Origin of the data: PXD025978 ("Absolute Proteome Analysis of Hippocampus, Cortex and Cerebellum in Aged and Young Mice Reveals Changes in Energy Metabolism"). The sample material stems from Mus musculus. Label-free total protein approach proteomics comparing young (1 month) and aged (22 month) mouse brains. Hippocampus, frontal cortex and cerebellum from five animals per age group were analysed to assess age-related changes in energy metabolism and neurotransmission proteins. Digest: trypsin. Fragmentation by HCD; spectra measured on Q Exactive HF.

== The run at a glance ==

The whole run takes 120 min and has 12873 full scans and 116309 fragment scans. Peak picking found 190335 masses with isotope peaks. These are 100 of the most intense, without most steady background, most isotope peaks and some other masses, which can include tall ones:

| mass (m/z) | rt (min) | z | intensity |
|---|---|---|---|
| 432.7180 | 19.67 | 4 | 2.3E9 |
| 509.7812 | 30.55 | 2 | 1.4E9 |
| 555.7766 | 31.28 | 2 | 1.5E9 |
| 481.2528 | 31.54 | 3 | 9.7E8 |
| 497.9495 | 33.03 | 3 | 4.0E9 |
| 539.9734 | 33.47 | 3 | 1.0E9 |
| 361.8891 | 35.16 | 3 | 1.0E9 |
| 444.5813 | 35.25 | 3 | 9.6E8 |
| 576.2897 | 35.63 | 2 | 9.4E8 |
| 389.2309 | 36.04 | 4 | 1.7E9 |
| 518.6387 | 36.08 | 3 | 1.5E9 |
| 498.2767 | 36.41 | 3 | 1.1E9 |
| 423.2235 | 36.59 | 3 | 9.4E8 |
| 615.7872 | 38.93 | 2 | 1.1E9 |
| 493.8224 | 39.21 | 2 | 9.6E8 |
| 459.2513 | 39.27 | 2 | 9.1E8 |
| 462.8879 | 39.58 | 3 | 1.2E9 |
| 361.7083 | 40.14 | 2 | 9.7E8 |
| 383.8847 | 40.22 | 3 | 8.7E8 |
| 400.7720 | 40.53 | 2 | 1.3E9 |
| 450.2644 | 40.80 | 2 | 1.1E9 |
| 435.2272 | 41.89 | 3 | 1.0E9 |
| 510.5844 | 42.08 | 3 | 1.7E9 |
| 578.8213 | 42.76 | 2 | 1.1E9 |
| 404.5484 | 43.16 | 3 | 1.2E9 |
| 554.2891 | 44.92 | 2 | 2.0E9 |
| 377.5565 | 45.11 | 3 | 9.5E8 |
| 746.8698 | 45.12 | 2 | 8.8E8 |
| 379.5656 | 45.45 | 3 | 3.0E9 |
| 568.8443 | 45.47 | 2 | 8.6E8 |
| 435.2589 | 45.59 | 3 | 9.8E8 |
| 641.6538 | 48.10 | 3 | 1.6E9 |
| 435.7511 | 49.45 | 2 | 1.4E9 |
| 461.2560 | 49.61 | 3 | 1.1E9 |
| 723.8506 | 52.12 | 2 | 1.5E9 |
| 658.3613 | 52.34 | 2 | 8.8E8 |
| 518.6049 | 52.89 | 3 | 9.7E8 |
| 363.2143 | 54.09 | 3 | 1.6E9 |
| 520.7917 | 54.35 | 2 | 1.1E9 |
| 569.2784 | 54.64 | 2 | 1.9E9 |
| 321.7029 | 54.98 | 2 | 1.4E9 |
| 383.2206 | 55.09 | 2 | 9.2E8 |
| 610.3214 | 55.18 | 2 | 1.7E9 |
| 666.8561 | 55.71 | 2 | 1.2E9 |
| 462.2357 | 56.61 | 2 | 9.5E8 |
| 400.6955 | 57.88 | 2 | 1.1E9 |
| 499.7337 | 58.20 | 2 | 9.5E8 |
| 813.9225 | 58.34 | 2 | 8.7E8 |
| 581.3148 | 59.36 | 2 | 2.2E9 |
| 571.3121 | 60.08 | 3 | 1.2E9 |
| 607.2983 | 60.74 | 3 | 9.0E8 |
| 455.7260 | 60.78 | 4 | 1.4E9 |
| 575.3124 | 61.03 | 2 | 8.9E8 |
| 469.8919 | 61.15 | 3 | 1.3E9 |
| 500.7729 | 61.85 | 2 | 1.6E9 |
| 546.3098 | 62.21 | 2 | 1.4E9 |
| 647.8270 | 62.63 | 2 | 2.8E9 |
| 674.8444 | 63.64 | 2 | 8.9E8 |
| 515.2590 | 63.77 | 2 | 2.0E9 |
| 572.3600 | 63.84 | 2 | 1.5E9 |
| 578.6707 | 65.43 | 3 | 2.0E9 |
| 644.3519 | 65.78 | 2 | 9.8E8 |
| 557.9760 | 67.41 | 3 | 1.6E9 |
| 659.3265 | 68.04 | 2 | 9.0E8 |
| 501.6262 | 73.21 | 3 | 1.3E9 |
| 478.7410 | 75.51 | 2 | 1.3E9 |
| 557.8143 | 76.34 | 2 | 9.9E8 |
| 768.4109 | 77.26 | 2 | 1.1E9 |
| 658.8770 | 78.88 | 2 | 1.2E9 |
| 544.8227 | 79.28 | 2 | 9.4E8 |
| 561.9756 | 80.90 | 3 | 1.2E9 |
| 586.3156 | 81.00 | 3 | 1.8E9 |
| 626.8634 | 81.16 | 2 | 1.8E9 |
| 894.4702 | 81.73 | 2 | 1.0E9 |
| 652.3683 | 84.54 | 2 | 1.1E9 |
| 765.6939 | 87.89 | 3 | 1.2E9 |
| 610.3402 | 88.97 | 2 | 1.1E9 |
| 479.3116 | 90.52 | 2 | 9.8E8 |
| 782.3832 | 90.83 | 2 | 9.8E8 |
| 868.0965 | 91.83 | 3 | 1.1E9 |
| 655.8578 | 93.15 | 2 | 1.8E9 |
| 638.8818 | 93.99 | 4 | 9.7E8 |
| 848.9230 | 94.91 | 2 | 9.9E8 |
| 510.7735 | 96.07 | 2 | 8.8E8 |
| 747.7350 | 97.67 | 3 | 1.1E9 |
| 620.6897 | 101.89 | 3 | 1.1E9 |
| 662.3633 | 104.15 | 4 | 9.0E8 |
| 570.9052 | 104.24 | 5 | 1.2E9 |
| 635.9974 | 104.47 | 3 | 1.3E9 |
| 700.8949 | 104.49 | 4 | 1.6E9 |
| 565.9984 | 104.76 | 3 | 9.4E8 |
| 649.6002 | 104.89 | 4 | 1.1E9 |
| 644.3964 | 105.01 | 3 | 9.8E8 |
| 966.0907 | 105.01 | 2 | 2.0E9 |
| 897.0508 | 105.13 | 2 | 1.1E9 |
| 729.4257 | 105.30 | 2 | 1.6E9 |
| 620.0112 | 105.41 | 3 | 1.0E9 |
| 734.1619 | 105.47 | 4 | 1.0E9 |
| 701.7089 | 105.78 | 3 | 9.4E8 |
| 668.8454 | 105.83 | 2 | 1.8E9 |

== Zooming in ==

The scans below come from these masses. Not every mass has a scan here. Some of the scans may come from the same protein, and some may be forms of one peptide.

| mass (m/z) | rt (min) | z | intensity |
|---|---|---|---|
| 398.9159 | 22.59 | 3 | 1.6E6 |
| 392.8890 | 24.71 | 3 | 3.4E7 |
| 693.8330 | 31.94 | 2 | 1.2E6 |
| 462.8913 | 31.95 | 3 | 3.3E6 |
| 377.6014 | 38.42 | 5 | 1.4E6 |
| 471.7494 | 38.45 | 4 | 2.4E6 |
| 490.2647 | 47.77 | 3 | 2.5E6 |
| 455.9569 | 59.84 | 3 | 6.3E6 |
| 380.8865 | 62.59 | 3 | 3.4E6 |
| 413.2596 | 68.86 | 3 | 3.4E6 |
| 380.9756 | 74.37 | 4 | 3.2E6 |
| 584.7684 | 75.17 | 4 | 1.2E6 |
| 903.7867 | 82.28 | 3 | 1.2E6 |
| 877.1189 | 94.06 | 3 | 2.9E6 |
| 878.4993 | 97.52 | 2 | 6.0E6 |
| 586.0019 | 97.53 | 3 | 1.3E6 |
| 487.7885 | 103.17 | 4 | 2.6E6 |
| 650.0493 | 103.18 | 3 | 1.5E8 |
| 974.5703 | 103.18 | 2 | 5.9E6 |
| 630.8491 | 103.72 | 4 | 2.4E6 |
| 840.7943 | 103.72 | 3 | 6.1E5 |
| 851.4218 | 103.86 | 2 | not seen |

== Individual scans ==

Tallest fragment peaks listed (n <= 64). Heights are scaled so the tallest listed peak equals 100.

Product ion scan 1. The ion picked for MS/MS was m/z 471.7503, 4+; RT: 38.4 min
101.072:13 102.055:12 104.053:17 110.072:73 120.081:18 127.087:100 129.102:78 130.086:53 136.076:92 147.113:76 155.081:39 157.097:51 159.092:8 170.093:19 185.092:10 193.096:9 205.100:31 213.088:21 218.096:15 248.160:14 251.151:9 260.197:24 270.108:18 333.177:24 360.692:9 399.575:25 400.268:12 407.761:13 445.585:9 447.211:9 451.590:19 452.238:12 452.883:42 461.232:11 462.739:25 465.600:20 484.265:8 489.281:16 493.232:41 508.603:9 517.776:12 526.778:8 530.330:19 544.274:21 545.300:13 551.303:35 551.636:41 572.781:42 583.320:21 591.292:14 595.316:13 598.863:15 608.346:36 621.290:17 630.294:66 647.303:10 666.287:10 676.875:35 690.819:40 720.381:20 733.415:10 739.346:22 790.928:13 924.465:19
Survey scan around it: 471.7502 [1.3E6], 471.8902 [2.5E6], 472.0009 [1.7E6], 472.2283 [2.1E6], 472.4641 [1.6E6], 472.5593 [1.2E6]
Call: TMADLHTARLENERVK
Match confidence: fairly confident, 90%
Fragment annotation: y1+ 147.113; y10++ 608.346; y11++ 676.875; y11+++ 451.590; y12++ 733.415; y12+++ 489.281; y13++ 790.928; y14+++ 551.303; y1-H2O+ 129.102; y1-NH3+ 130.086; a2+ 205.100; Imm-E 102.055; Imm-M 104.053; Imm-H 110.072; y14+++ isotope 551.636

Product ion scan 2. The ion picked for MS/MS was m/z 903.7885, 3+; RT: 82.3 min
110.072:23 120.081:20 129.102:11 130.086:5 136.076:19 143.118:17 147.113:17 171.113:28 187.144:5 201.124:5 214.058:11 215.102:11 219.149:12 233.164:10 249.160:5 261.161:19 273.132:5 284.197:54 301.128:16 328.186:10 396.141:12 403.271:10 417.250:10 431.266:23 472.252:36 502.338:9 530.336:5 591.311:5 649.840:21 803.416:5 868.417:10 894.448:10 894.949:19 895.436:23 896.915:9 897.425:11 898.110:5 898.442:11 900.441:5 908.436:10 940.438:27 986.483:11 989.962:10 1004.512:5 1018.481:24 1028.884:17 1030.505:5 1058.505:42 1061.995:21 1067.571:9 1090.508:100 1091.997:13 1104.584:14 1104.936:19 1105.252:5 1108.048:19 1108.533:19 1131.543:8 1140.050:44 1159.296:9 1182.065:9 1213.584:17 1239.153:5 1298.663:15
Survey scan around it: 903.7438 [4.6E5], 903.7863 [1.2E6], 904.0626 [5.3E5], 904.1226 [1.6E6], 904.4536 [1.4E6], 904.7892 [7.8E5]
Call: GILFVGSGVSGGEEGARYGPSLM(ox)PGGNK
Match confidence: fairly confident, 90%
Fragment annotation: y1+ 147.113; y2+ 261.161; y5+ 472.252; y17++ 868.417; y18++ 896.915; y19++ 940.438; y20++ 989.962; y21++ 1018.481; y22++ 1061.995; y23++ 1090.508; y24++ 1140.050; y25++ 1213.584; b2+ 171.113; b3+ 284.197; b4+ 431.266; b5+ 530.336; y1-H2O+ 129.102; y1-NH3+ 130.086; y9-H2O+ 898.442; y19-CH4SO++ 908.436; y21-CH4SO++ 986.483; y23-CH4SO++ 1058.505; y24-CH4SO++ 1108.048; y24-NH3++ 1131.543; a2+ 143.118; a4+ 403.271; a5+ 502.338; precursor-NH3+++ 898.110; SL internal 201.124; LFVG internal 417.250; Imm-F 120.081; Imm-Y 136.076

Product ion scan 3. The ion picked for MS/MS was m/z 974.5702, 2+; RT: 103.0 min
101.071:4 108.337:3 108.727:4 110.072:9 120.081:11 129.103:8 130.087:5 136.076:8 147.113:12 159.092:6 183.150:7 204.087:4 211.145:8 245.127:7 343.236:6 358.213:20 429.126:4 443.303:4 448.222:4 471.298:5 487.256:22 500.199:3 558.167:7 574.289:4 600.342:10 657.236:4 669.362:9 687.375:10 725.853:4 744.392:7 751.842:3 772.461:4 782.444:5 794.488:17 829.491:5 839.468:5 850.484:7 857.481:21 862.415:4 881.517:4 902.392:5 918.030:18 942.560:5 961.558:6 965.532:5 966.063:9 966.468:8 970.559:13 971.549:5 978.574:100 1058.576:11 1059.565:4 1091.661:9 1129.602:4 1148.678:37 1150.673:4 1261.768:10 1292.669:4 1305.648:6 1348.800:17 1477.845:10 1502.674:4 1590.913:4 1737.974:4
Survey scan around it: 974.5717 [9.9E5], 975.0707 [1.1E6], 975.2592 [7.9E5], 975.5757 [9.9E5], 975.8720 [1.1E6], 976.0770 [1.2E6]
Call: IPFLESLGLPSPPRTPVK
Match confidence: confident, 99%
Fragment annotation: y1+ 147.113; y3+ 343.236; y7+ 794.488; y8+ 881.517; y9+ 978.574; y10+ 1091.661; y11+ 1148.678; y12+ 1261.768; y13+ 1348.800; y14+ 1477.845; y15+ 1590.913; y16+ 1737.974; y17++ 918.030; b2+ 211.145; b3+ 358.213; b4+ 471.298; b5+ 600.342; b6+ 687.375; b8+ 857.481; b9+ 970.559; y1-H2O+ 129.103; y1-NH3+ 130.087; y9-NH3+ 961.558; b6-H2O+ 669.362; b7-H2O+ 782.444; b8-H2O+ 839.468; a2+ 183.150; a4+ 443.303; precursor-NH3++ 966.063; PF internal 245.127; PFLE internal 487.256; PFLES internal 574.289; Imm-F 120.081

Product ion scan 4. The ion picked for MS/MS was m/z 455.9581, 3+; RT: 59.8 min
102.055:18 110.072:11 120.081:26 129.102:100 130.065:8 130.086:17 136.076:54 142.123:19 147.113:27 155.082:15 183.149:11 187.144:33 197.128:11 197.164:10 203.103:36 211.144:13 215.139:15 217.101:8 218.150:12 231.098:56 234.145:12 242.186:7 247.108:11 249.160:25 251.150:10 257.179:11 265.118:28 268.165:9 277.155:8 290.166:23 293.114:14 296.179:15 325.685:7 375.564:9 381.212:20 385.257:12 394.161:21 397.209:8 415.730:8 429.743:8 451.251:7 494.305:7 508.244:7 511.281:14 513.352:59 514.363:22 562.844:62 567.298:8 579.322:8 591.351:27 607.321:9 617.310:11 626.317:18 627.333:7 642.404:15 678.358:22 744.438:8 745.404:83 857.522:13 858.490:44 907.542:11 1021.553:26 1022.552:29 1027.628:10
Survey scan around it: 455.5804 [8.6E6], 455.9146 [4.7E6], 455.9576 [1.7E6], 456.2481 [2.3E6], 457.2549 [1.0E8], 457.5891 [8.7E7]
Call: KLPGIIARIGEAK
Match confidence: fairly confident, 90%
Fragment annotation: y1+ 147.113; y2+ 218.150; y7+ 744.438; y8+ 857.522; y10+ 1027.628; y11++ 562.844; y11+++ 375.564; b2+ 242.186; y1-H2O+ 129.102; y1-NH3+ 130.086; Imm-E 102.055
Likely also present: ITEYLCEPLRK, 3+, precursor 455.58. Ions: b2+ 215.139; y4+ 513.352; y6+ 745.404; y7+ 858.490; y8+ 1021.553

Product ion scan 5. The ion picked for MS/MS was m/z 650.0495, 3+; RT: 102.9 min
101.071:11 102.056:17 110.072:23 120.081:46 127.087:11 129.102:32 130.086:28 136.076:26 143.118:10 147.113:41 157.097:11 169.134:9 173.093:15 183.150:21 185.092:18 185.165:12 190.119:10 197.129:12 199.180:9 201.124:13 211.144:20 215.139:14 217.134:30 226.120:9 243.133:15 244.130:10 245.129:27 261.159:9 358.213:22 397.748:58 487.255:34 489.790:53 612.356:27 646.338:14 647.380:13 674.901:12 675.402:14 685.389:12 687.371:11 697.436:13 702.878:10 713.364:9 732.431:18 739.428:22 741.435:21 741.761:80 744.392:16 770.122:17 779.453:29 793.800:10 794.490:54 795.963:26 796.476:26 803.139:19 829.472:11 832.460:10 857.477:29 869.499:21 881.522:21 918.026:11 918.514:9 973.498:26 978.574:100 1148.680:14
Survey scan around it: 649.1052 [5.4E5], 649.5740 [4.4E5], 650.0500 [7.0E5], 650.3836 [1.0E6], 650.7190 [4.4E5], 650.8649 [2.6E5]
The same neutral mass as scan 3, in a different charge state and at about the same time. The peaks in common include scan 3's b6+, b8+, y1+, y7+, y8+, y9+, y11+ and y17++.
Call: IPFLESLGLPSPPRTPVK
Match confidence: confident, 99%
Fragment annotation: y1+ 147.113; y6+ 697.436; y7+ 794.490; y7++ 397.748; y8+ 881.522; y9+ 978.574; y9++ 489.790; y11+ 1148.680; y13++ 674.901; y14++ 739.428; y15++ 795.963; y16++ 869.499; y17++ 918.026; y17+++ 612.356; b2+ 211.144; b3+ 358.213; b6+ 687.371; b8+ 857.477; y1-H2O+ 129.102; y1-NH3+ 130.086; a2+ 183.150; PS-CO internal 157.097; PV-CO internal 169.134; PS internal 185.092; PV internal 197.129; SL internal 201.124; LE-CO internal 215.139; PF-CO internal 217.134; LE internal 243.133; PF internal 245.129; FL internal 261.159; PFLE internal 487.255; Imm-E 102.056; Imm-F 120.081; y13++ isotope 675.402

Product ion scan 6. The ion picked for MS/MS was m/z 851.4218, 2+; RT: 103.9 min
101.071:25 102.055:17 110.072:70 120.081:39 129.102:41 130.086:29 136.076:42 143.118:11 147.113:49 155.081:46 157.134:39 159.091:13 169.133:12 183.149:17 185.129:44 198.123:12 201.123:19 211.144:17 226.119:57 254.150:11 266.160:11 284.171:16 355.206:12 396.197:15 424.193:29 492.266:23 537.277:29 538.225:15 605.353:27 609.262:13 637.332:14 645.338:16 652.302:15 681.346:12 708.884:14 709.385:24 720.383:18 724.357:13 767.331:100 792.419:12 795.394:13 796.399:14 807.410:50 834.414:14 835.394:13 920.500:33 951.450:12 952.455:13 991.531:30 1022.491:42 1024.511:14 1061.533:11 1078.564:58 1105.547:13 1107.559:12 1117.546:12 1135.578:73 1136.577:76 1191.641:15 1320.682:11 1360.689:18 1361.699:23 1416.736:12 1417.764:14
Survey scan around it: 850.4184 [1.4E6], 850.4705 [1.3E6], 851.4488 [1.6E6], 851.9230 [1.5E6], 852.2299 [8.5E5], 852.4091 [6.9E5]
Call: unassigned

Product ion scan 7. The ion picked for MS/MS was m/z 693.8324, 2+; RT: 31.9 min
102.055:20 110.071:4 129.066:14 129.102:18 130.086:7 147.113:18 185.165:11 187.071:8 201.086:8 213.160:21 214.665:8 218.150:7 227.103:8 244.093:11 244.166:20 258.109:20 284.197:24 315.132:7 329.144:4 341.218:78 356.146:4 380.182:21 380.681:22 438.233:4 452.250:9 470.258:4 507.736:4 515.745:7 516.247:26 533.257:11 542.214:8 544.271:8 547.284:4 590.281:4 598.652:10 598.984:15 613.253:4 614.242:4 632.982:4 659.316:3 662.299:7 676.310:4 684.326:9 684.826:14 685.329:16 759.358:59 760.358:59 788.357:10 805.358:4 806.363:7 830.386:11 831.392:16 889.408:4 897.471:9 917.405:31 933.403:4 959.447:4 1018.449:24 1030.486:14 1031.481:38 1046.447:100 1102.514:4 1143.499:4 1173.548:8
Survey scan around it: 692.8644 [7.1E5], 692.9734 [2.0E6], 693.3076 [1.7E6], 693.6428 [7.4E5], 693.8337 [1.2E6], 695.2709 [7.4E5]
Call: RMLEEEEEPPK
Match confidence: confident, 99%
Fragment annotation: y1+ 147.113; y2+ 244.166; y3+ 341.218; y4+ 470.258; b5+ 659.316; b6+ 788.357; b7+ 917.405; b8+ 1046.447; b9+ 1143.499; y1-H2O+ 129.102; y1-NH3+ 130.086; y4-H2O+ 452.250; a7+ 889.408; a8+ 1018.449; precursor-H2O++ 684.826; EEP internal 356.146; Imm-E 102.055; precursor-H2O++ isotope 685.329
Likely also present: AGEASAESTGAADGAAPEEGEAK, 3+, precursor 692.64. Ions: b2+ 129.066; y2+ 218.150; b3+ 258.109; b4+ 329.144; y5+ 533.257; y6+ 662.299; y8+ 830.386

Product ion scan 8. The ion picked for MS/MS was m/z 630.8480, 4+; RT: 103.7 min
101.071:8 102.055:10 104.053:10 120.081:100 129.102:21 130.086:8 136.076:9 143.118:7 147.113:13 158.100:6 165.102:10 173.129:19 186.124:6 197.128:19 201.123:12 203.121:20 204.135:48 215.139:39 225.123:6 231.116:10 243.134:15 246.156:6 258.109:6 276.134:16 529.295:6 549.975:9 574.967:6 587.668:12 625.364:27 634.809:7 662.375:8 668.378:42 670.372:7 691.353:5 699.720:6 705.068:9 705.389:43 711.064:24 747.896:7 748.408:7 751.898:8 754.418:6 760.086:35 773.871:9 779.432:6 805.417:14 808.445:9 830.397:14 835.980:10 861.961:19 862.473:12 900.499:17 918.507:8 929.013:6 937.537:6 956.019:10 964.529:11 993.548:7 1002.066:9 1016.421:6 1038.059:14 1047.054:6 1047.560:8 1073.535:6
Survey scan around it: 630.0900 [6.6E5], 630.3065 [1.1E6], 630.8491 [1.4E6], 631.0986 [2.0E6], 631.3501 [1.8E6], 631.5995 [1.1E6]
Call: ELFQELLTLETRRSVSLSVDGK
Match confidence: fairly confident, 90%
Fragment annotation: y1+ 147.113; y2+ 204.135; y7+ 705.389; y15+++ 549.975; y16+++ 587.668; y17++ 937.537; y17+++ 625.364; y18++ 1002.066; y18+++ 668.378; y19+++ 711.064; y20+++ 760.086; b2+ 243.134; y1-H2O+ 129.102; y1-NH3+ 130.086; y2-H2O+ 186.124; y18-NH3++ 993.548; b2-H2O+ 225.123; a1+ 102.055; a2+ 215.139; SL-CO internal 173.129; SL internal 201.123; QE internal 258.109; FQ internal 276.134; Imm-Q 101.071; Imm-F 120.081

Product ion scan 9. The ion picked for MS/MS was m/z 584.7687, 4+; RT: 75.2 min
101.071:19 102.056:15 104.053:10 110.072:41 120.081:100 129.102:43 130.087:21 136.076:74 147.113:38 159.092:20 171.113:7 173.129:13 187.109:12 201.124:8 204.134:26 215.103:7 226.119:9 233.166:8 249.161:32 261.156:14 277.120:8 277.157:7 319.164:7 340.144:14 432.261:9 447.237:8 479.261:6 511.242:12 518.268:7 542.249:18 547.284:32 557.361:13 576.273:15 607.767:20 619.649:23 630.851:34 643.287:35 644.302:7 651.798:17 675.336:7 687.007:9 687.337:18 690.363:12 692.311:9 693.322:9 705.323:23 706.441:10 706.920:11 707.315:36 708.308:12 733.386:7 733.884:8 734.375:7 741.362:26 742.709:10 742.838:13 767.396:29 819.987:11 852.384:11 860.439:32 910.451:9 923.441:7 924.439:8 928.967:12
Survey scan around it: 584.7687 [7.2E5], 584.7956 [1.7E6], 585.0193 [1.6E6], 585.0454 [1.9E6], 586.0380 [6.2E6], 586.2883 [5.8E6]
Call: DVLGM(ox)RHEEMAQAFEEWNK
Match confidence: fairly confident, 95%
Competing matches: DVLGMRHEEM(ox)AQAFEEWNK (doubtful, 5%)
Fragment annotation (best match): y1+ 147.113; y2+ 261.156; y3+ 447.237; y4+ 576.273; y5+ 705.323; y6+ 852.384; b2+ 215.103; b9++ 542.249; b10++ 607.767; b11++ 643.287; b12++ 707.315; b13++ 742.838; y1-H2O+ 129.102; y1-NH3+ 130.087; a2+ 187.109; Imm-Q 101.071; Imm-E 102.056; Imm-M 104.053; Imm-H 110.072; Imm-F 120.081; Imm-W 159.092

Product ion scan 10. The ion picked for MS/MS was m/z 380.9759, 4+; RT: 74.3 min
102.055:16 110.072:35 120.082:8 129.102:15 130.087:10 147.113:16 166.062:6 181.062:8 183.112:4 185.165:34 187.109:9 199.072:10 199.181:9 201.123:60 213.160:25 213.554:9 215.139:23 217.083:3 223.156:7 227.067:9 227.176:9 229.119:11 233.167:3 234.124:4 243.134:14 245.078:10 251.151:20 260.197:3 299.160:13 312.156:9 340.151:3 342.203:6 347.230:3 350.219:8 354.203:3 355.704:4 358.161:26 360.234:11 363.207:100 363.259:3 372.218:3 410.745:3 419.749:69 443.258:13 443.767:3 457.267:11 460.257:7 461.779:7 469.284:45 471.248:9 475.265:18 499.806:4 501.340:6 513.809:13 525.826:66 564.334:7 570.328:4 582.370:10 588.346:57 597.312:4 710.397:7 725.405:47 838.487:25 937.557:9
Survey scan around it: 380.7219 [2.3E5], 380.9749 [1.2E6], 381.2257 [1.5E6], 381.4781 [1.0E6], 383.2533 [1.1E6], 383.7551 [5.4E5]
Call: IEDILVLHLDRGK
Match confidence: confident, 99%
Fragment annotation: y1+ 147.113; y3+ 360.234; y4+ 475.265; y5+ 588.346; y6+ 725.405; y6++ 363.207; y7+ 838.487; y7++ 419.749; y8+ 937.557; y8++ 469.284; y9++ 525.826; y10++ 582.370; b2+ 243.134; b3+ 358.161; b4+ 471.248; y1-H2O+ 129.102; y1-NH3+ 130.087; y2-NH3+ 187.109; y6-H2O++ 354.203; y7-H2O++ 410.745; b3-H2O+ 340.151; a2+ 215.139; LV-CO internal 185.165; IL-CO internal 199.181; DI-CO internal 201.123; LV internal 213.160; ED-CO internal 217.083; LH-CO internal 223.156; ED-H2O internal 227.067; IL internal 227.176; DI internal 229.119; ED internal 245.078; LH internal 251.151; DIL internal 342.203; VLH internal 350.219; Imm-E 102.055; Imm-H 110.072

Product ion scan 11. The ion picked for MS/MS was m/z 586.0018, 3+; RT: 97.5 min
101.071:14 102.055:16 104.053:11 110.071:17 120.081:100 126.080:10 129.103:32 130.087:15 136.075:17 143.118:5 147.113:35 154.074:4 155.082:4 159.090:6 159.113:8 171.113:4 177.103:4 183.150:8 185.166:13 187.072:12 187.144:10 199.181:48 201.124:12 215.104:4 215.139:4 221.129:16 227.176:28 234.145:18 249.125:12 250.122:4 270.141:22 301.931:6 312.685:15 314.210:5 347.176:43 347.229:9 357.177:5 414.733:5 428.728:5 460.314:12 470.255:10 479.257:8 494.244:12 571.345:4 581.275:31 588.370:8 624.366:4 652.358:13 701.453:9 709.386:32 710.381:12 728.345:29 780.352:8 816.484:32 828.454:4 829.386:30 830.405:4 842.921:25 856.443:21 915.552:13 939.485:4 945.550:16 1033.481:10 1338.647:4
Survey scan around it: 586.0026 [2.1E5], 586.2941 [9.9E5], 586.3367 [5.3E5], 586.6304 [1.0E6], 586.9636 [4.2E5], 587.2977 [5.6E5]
Call: ILSVGGGAGEVDLQILSK
Match confidence: confident, 99%
Fragment annotation: y1+ 147.113; y2+ 234.145; y3+ 347.229; y4+ 460.314; y5+ 588.370; y6+ 701.453; y7+ 816.484; y8+ 915.552; b2+ 227.176; b3+ 314.210; y1-H2O+ 129.103; y1-NH3+ 130.087; y5-NH3+ 571.345; a2+ 199.181; DLQ internal 357.177; Imm-Q 101.071; Imm-E 102.055

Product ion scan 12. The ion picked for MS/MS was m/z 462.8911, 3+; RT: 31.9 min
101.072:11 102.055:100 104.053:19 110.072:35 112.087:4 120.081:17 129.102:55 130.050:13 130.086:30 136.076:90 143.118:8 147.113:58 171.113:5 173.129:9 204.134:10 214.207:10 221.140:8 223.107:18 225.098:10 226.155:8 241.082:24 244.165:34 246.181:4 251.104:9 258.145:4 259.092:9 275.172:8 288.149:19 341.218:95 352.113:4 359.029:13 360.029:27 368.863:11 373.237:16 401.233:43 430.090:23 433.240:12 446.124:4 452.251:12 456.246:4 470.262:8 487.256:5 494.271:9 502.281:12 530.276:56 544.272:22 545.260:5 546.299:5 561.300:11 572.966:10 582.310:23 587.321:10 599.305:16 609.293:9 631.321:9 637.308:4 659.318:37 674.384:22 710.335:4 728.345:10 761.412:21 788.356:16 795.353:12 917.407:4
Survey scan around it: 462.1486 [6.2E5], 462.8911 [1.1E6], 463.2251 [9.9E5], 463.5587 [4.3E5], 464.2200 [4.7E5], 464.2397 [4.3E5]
The same neutral mass as scan 7, at another charge and at about the same time. Recurring here: scan 7's b5+, b6+, b7+, y1+, y2+, y3+ and y4+.
Call: RMLEEEEEPPK
Match confidence: confident, 99%
Fragment annotation: y1+ 147.113; y2+ 244.165; y3+ 341.218; y3++ 171.113; y4+ 470.262; y5+ 599.305; y6+ 728.345; b2+ 288.149; b3+ 401.233; b4+ 530.276; b5+ 659.318; b6+ 788.356; b7+ 917.407; y1-H2O+ 129.102; y1-NH3+ 130.086; y2-H2O+ 226.155; y4-H2O+ 452.251; y6-H2O+ 710.335; a3+ 373.237; a4+ 502.281; a5+ 631.321; Imm-E 102.055; Imm-M 104.053; Imm-R-NH3 112.087
Likely also present: YSLQSAAGK, 2+, precursor 462.74. Ions: y2+ 204.134; b2+ 251.104; y3+ 275.172; y5+ 433.240; y6+ 561.300; y7+ 674.384; y8+ 761.412

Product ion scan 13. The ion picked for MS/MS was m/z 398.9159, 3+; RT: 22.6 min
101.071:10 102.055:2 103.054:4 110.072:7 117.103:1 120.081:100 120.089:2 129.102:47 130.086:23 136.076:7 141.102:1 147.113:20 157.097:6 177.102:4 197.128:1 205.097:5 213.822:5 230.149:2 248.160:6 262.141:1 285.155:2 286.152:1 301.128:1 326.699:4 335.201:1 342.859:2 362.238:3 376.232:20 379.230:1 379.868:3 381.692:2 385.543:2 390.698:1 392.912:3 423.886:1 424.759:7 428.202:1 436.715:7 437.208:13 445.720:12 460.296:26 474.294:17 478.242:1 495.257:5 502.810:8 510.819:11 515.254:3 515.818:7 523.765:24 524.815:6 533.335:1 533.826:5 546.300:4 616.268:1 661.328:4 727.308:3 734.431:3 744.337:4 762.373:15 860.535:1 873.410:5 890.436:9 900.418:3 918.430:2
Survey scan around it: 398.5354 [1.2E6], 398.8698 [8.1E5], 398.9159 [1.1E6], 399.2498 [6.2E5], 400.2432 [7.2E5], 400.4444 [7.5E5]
Call: RPIREVPVTK
Match confidence: confident, 99%
Fragment annotation: y1+ 147.113; y2+ 248.160; b5++ 326.699; b6++ 376.232; b7++ 424.759; b8++ 474.294; b9++ 524.815; y1-H2O+ 129.102; y1-NH3+ 130.086; y2-H2O+ 230.149; b6-NH3+ 734.431; precursor-H2O+++ 392.912; Imm-E 102.055
Likely also present: FGVQTDRQDK, 3+, precursor 398.54. Ions: b2+ 205.097; y2+ 262.141; y4+ 546.300; y5+ 661.328; y6+ 762.373; y7+ 890.436

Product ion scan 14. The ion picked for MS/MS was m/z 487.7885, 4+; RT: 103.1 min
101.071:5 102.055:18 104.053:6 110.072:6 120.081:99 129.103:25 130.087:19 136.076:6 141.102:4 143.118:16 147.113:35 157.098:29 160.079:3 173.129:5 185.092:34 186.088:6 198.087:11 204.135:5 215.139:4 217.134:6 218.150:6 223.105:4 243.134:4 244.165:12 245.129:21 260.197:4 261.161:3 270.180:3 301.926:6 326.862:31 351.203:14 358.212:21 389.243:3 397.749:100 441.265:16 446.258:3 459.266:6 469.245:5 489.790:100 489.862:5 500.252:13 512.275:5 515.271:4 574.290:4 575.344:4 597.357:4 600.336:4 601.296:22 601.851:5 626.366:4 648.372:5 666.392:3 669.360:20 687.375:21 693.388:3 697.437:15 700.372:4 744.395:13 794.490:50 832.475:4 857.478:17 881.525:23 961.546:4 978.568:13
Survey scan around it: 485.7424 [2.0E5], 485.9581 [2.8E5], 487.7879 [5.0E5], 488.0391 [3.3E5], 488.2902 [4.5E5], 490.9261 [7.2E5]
The same neutral mass as scan 3, in a different charge state and at about the same time. Shared peaks include scan 3's b3+, b5+, b6+, b8+, y1+, y7+, y8+ and y9+.
Call: IPFLESLGLPSPPRTPVK
Match confidence: confident, 98%
Fragment annotation: y1+ 147.113; y6+ 697.437; y7+ 794.490; y7++ 397.749; y8+ 881.525; y8++ 441.265; y9+ 978.568; y9++ 489.790; y9+++ 326.862; b3+ 358.212; b5+ 600.336; b6+ 687.375; b8+ 857.478; y1-H2O+ 129.103; y1-NH3+ 130.087; y9-NH3+ 961.546; y13-NH3++ 666.392; b6-H2O+ 669.360; PS-CO internal 157.098; PS internal 185.092; LE-CO internal 215.139; PF-CO internal 217.134; LE internal 243.134; PF internal 245.129; FL internal 261.161; PFLES internal 574.290; Imm-E 102.055; Imm-F 120.081

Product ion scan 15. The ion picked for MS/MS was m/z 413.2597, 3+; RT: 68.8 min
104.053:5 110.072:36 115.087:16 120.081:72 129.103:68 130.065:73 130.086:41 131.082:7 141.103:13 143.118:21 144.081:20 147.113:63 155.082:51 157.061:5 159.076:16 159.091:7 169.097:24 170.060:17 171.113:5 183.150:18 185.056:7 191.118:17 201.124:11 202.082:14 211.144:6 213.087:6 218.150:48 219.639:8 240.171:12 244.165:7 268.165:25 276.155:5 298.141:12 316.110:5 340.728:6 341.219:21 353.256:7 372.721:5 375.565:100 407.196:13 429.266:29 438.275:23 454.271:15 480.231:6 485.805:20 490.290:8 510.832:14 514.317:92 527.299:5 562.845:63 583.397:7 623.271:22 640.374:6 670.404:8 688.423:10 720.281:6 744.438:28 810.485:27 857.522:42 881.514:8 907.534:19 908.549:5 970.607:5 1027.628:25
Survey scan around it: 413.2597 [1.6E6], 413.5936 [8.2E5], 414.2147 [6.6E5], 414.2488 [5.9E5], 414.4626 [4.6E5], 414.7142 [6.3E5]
Against scan 4, this peptide measures about 128.10 Da lighter. Recurring here: scan 4's y1+, y2+, y7+, y8+, y10+, y11++ and y11+++.
Call: LPGIIARIGEAK
Match confidence: confident, 99%
Fragment annotation: y1+ 147.113; y2+ 218.150; y7+ 744.438; y7++ 372.721; y8+ 857.522; y8++ 429.266; y9+ 970.607; y9++ 485.805; y10+ 1027.628; y10++ 514.317; y11++ 562.845; y11+++ 375.565; b2+ 211.144; b3+ 268.165; y1-H2O+ 129.103; y1-NH3+ 130.086; y2-NH3+ 201.124; a2+ 183.150; a3+ 240.171

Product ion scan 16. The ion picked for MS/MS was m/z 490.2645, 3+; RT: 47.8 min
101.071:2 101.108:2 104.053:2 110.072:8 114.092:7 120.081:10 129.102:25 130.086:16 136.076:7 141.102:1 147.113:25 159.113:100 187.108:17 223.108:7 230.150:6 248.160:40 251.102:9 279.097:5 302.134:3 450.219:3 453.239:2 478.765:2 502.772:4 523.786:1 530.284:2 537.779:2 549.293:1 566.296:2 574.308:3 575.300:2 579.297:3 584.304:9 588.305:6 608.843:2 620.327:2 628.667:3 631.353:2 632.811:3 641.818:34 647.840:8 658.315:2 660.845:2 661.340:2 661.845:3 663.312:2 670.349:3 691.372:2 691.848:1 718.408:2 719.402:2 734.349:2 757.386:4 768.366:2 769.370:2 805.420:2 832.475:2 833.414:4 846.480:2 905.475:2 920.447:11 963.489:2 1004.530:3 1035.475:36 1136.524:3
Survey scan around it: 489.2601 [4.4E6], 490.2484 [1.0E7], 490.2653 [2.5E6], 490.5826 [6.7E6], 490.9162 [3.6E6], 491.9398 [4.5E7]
Call: none found

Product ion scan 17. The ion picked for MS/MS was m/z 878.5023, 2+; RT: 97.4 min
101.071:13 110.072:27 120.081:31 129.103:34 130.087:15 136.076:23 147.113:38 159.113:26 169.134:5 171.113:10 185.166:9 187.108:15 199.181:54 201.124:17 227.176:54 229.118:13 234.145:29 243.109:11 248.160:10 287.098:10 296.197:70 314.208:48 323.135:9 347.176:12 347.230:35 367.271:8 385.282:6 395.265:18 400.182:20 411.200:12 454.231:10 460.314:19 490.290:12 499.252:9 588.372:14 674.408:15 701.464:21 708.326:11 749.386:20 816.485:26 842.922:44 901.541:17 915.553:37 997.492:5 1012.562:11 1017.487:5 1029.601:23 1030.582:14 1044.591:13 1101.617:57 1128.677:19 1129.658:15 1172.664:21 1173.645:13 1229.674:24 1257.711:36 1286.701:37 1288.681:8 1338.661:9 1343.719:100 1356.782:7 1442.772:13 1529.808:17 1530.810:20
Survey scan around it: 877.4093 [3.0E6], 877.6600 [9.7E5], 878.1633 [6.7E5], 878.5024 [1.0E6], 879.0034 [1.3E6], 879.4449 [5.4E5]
The same neutral mass as scan 11, in a different charge state and at about the same time. The peaks in common include scan 11's b3+, y1+, y2+, y3+, y4+, y5+, y7+ and y8+.
Call: ILSVGGGAGEVDLQILSK
Match confidence: confident, 99%
Fragment annotation: y1+ 147.113; y2+ 234.145; y3+ 347.230; y4+ 460.314; y5+ 588.372; y7+ 816.485; y8+ 915.553; y9+ 1044.591; y10+ 1101.617; y11+ 1172.664; y12+ 1229.674; y13+ 1286.701; y14+ 1343.719; y16+ 1529.808; b2+ 227.176; b3+ 314.208; y1-H2O+ 129.103; y1-NH3+ 130.087; b3-H2O+ 296.197; b4-H2O+ 395.265; a2+ 199.181; SV-CO internal 159.113; SV internal 187.108; LS internal 201.124; EV internal 229.118; GGGA internal 243.109; Imm-Q 101.071; y16+ isotope 1530.810

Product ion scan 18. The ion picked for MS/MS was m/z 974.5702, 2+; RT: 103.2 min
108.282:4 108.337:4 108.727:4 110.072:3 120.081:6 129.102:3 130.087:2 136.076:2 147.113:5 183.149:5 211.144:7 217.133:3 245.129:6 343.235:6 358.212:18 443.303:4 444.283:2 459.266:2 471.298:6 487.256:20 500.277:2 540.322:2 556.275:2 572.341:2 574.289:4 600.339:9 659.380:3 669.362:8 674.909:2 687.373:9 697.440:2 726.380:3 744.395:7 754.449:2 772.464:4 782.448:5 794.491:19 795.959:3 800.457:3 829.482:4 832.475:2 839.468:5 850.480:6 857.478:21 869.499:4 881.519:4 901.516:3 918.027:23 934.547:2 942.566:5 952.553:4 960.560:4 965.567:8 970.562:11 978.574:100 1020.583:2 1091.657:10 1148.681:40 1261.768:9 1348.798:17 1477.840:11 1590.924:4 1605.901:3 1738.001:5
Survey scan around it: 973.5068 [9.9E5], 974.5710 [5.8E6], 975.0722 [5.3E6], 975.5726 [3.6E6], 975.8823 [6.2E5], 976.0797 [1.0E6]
Same precursor as scan 3 and at about the same time. The peaks in common include scan 3's y10+, y11+, y12+, y13+, y14+, y15+, y16+ and y17++.
Call: IPFLESLGLPSPPRTPVK
Match confidence: confident, 99%
Fragment annotation: y1+ 147.113; y3+ 343.235; y4+ 444.283; y6+ 697.440; y7+ 794.491; y8+ 881.519; y9+ 978.574; y10+ 1091.657; y11+ 1148.681; y12+ 1261.768; y13+ 1348.798; y14+ 1477.840; y15+ 1590.924; y15++ 795.959; y16+ 1738.001; y16++ 869.499; y17++ 918.027; b2+ 211.144; b3+ 358.212; b4+ 471.298; b5+ 600.339; b6+ 687.373; b7+ 800.457; b8+ 857.478; b9+ 970.562; b15+ 1605.901; b17++ 901.516; y1-H2O+ 129.102; y1-NH3+ 130.087; y9-H2O+ 960.560; b6-H2O+ 669.362; b7-H2O+ 782.448; b8-H2O+ 839.468; b9-H2O+ 952.553; a2+ 183.149; a4+ 443.303; a5+ 572.341; a6+ 659.380; a7+ 772.464; a8+ 829.482; a9+ 942.566; precursor-H2O++ 965.567; PF-CO internal 217.133; PF internal 245.129; PFLE internal 487.256; PFLES internal 574.289; Imm-F 120.081

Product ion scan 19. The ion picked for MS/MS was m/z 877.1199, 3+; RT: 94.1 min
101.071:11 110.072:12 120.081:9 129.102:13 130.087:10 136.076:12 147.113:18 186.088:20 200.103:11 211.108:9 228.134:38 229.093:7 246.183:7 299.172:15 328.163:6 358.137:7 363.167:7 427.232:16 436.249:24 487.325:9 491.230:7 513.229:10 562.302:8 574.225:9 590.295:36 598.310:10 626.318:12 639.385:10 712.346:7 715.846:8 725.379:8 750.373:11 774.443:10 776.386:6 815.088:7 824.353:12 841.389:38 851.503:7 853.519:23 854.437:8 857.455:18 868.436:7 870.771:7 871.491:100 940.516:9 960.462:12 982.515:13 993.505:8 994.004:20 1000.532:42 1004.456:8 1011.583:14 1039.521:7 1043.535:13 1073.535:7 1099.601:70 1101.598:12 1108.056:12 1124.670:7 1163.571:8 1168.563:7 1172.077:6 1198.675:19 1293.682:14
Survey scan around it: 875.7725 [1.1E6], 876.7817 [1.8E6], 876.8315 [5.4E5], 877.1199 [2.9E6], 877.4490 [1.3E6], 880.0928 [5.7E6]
Call: VQAQYPGICINNEVVEPSAEQIVK with an M+1 precursor
Match confidence: confident, 98%
Fragment annotation: y1+ 147.113; y2+ 246.183; y4+ 487.325; y7+ 774.443; y8+ 871.491; y8++ 436.249; y9+ 1000.532; y10+ 1099.601; y11+ 1198.675; b2+ 228.134; b3+ 299.172; b4+ 427.232; b5+ 590.295; b8+ 857.455; b9+ 960.462; y1-H2O+ 129.102; y1-NH3+ 130.087; y9-H2O+ 982.515; b2-NH3+ 211.108; a5+ 562.302; QA internal 200.103; NN internal 229.093; QAQ internal 328.163; NNE internal 358.137; AQY internal 363.167; QAQY internal 491.230; PSAEQ internal 513.229; PSAEQI internal 626.318; Imm-Q 101.071; Imm-Y 136.076

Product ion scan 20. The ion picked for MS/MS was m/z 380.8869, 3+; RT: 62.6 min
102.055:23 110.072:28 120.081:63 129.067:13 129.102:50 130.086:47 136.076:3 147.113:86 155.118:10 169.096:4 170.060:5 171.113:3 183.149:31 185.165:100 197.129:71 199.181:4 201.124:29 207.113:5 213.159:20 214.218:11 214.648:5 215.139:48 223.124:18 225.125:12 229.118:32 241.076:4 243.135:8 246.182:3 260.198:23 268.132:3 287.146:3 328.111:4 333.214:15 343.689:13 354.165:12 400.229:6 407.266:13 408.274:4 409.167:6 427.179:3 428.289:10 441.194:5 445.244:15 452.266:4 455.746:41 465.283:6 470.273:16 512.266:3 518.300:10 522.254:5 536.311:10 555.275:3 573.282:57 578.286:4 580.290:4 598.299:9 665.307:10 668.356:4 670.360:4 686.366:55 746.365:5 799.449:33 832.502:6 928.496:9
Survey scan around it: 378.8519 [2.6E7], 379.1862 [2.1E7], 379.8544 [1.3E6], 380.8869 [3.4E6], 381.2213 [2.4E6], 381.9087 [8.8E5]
Call: LVELLCHSVK
Match confidence: confident, 99%
Fragment annotation: y1+ 147.113; y2+ 246.182; y3+ 333.214; y4+ 470.273; y5+ 573.282; y5++ 287.146; y6+ 686.366; y6++ 343.689; y7+ 799.449; y7++ 400.229; y8+ 928.496; b2+ 213.159; y1-H2O+ 129.102; y1-NH3+ 130.086; y4-H2O+ 452.266; y5-H2O+ 555.275; y6-H2O+ 668.356; y8-H2O++ 455.746; a2+ 185.165; VE-CO internal 201.124; EL-CO internal 215.139; EL-H2O internal 225.125; VE internal 229.118; CH internal 241.076; EL internal 243.135; CHSV internal 427.179; LCHS internal 441.194; Imm-E 102.055; Imm-H 110.072

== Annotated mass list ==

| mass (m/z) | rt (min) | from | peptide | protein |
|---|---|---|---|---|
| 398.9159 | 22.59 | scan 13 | RPIREVPVTK | Ocrl |
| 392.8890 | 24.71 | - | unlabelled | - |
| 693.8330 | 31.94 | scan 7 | RMLEEEEEPPK | Hnmt |
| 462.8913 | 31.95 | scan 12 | RMLEEEEEPPK | Hnmt |
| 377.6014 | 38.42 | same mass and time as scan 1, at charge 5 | TMADLHTARLENERVK | Tax1bp1 |
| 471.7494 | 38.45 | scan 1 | TMADLHTARLENERVK | Tax1bp1 |
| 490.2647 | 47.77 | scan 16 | unlabelled | - |
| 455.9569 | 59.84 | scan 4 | KLPGIIARIGEAK | Hnmt |
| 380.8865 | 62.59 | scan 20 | LVELLCHSVK | Podxl |
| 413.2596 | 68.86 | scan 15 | LPGIIARIGEAK | Hnmt |
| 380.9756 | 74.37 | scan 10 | IEDILVLHLDRGK | Ocrl |
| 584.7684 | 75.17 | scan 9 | DVLGM(ox)RHEEMAQAFEEWNK (site uncertain) | Pgd |
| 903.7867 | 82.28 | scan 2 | GILFVGSGVSGGEEGARYGPSLM(ox)PGGNK | Pgd |
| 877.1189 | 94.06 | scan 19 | VQAQYPGICINNEVVEPSAEQIVK with an M+1 precursor | Hnmt |
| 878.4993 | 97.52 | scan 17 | ILSVGGGAGEVDLQILSK | Hnmt |
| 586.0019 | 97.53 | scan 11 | ILSVGGGAGEVDLQILSK | Hnmt |
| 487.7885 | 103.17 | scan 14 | IPFLESLGLPSPPRTPVK | Slc4a4 |
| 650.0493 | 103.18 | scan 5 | IPFLESLGLPSPPRTPVK | Slc4a4 |
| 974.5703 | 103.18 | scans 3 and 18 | IPFLESLGLPSPPRTPVK | Slc4a4 |
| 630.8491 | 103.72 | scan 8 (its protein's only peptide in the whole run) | ELFQELLTLETRRSVSLSVDGK | Diras1 (rests on one peptide) |
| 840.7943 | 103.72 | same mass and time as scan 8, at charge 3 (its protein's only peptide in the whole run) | ELFQELLTLETRRSVSLSVDGK | Diras1 (rests on one peptide) |
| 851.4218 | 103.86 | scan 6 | unlabelled | - |

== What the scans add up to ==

- Scans 2 and 9: 2 peptides of 6-phosphogluconate dehydrogenase, decarboxylating (Pgd, Q9DCD0). These scans cover residues 120-147 and 207-225 of its 483 residues.
- Scans 4, 7, 11, 12, 15, 17 and 19: 5 peptides of Histamine N-methyltransferase (Hnmt, Q91VF2). These scans cover residues 39-51, 56-97 and 126-136 of its 295 residues.
- Scans 10 and 13: 2 peptides of Inositol polyphosphate 5-phosphatase OCRL (Ocrl, Q6NVF0). These scans cover residues 652-664 and 691-700 of its 900 residues.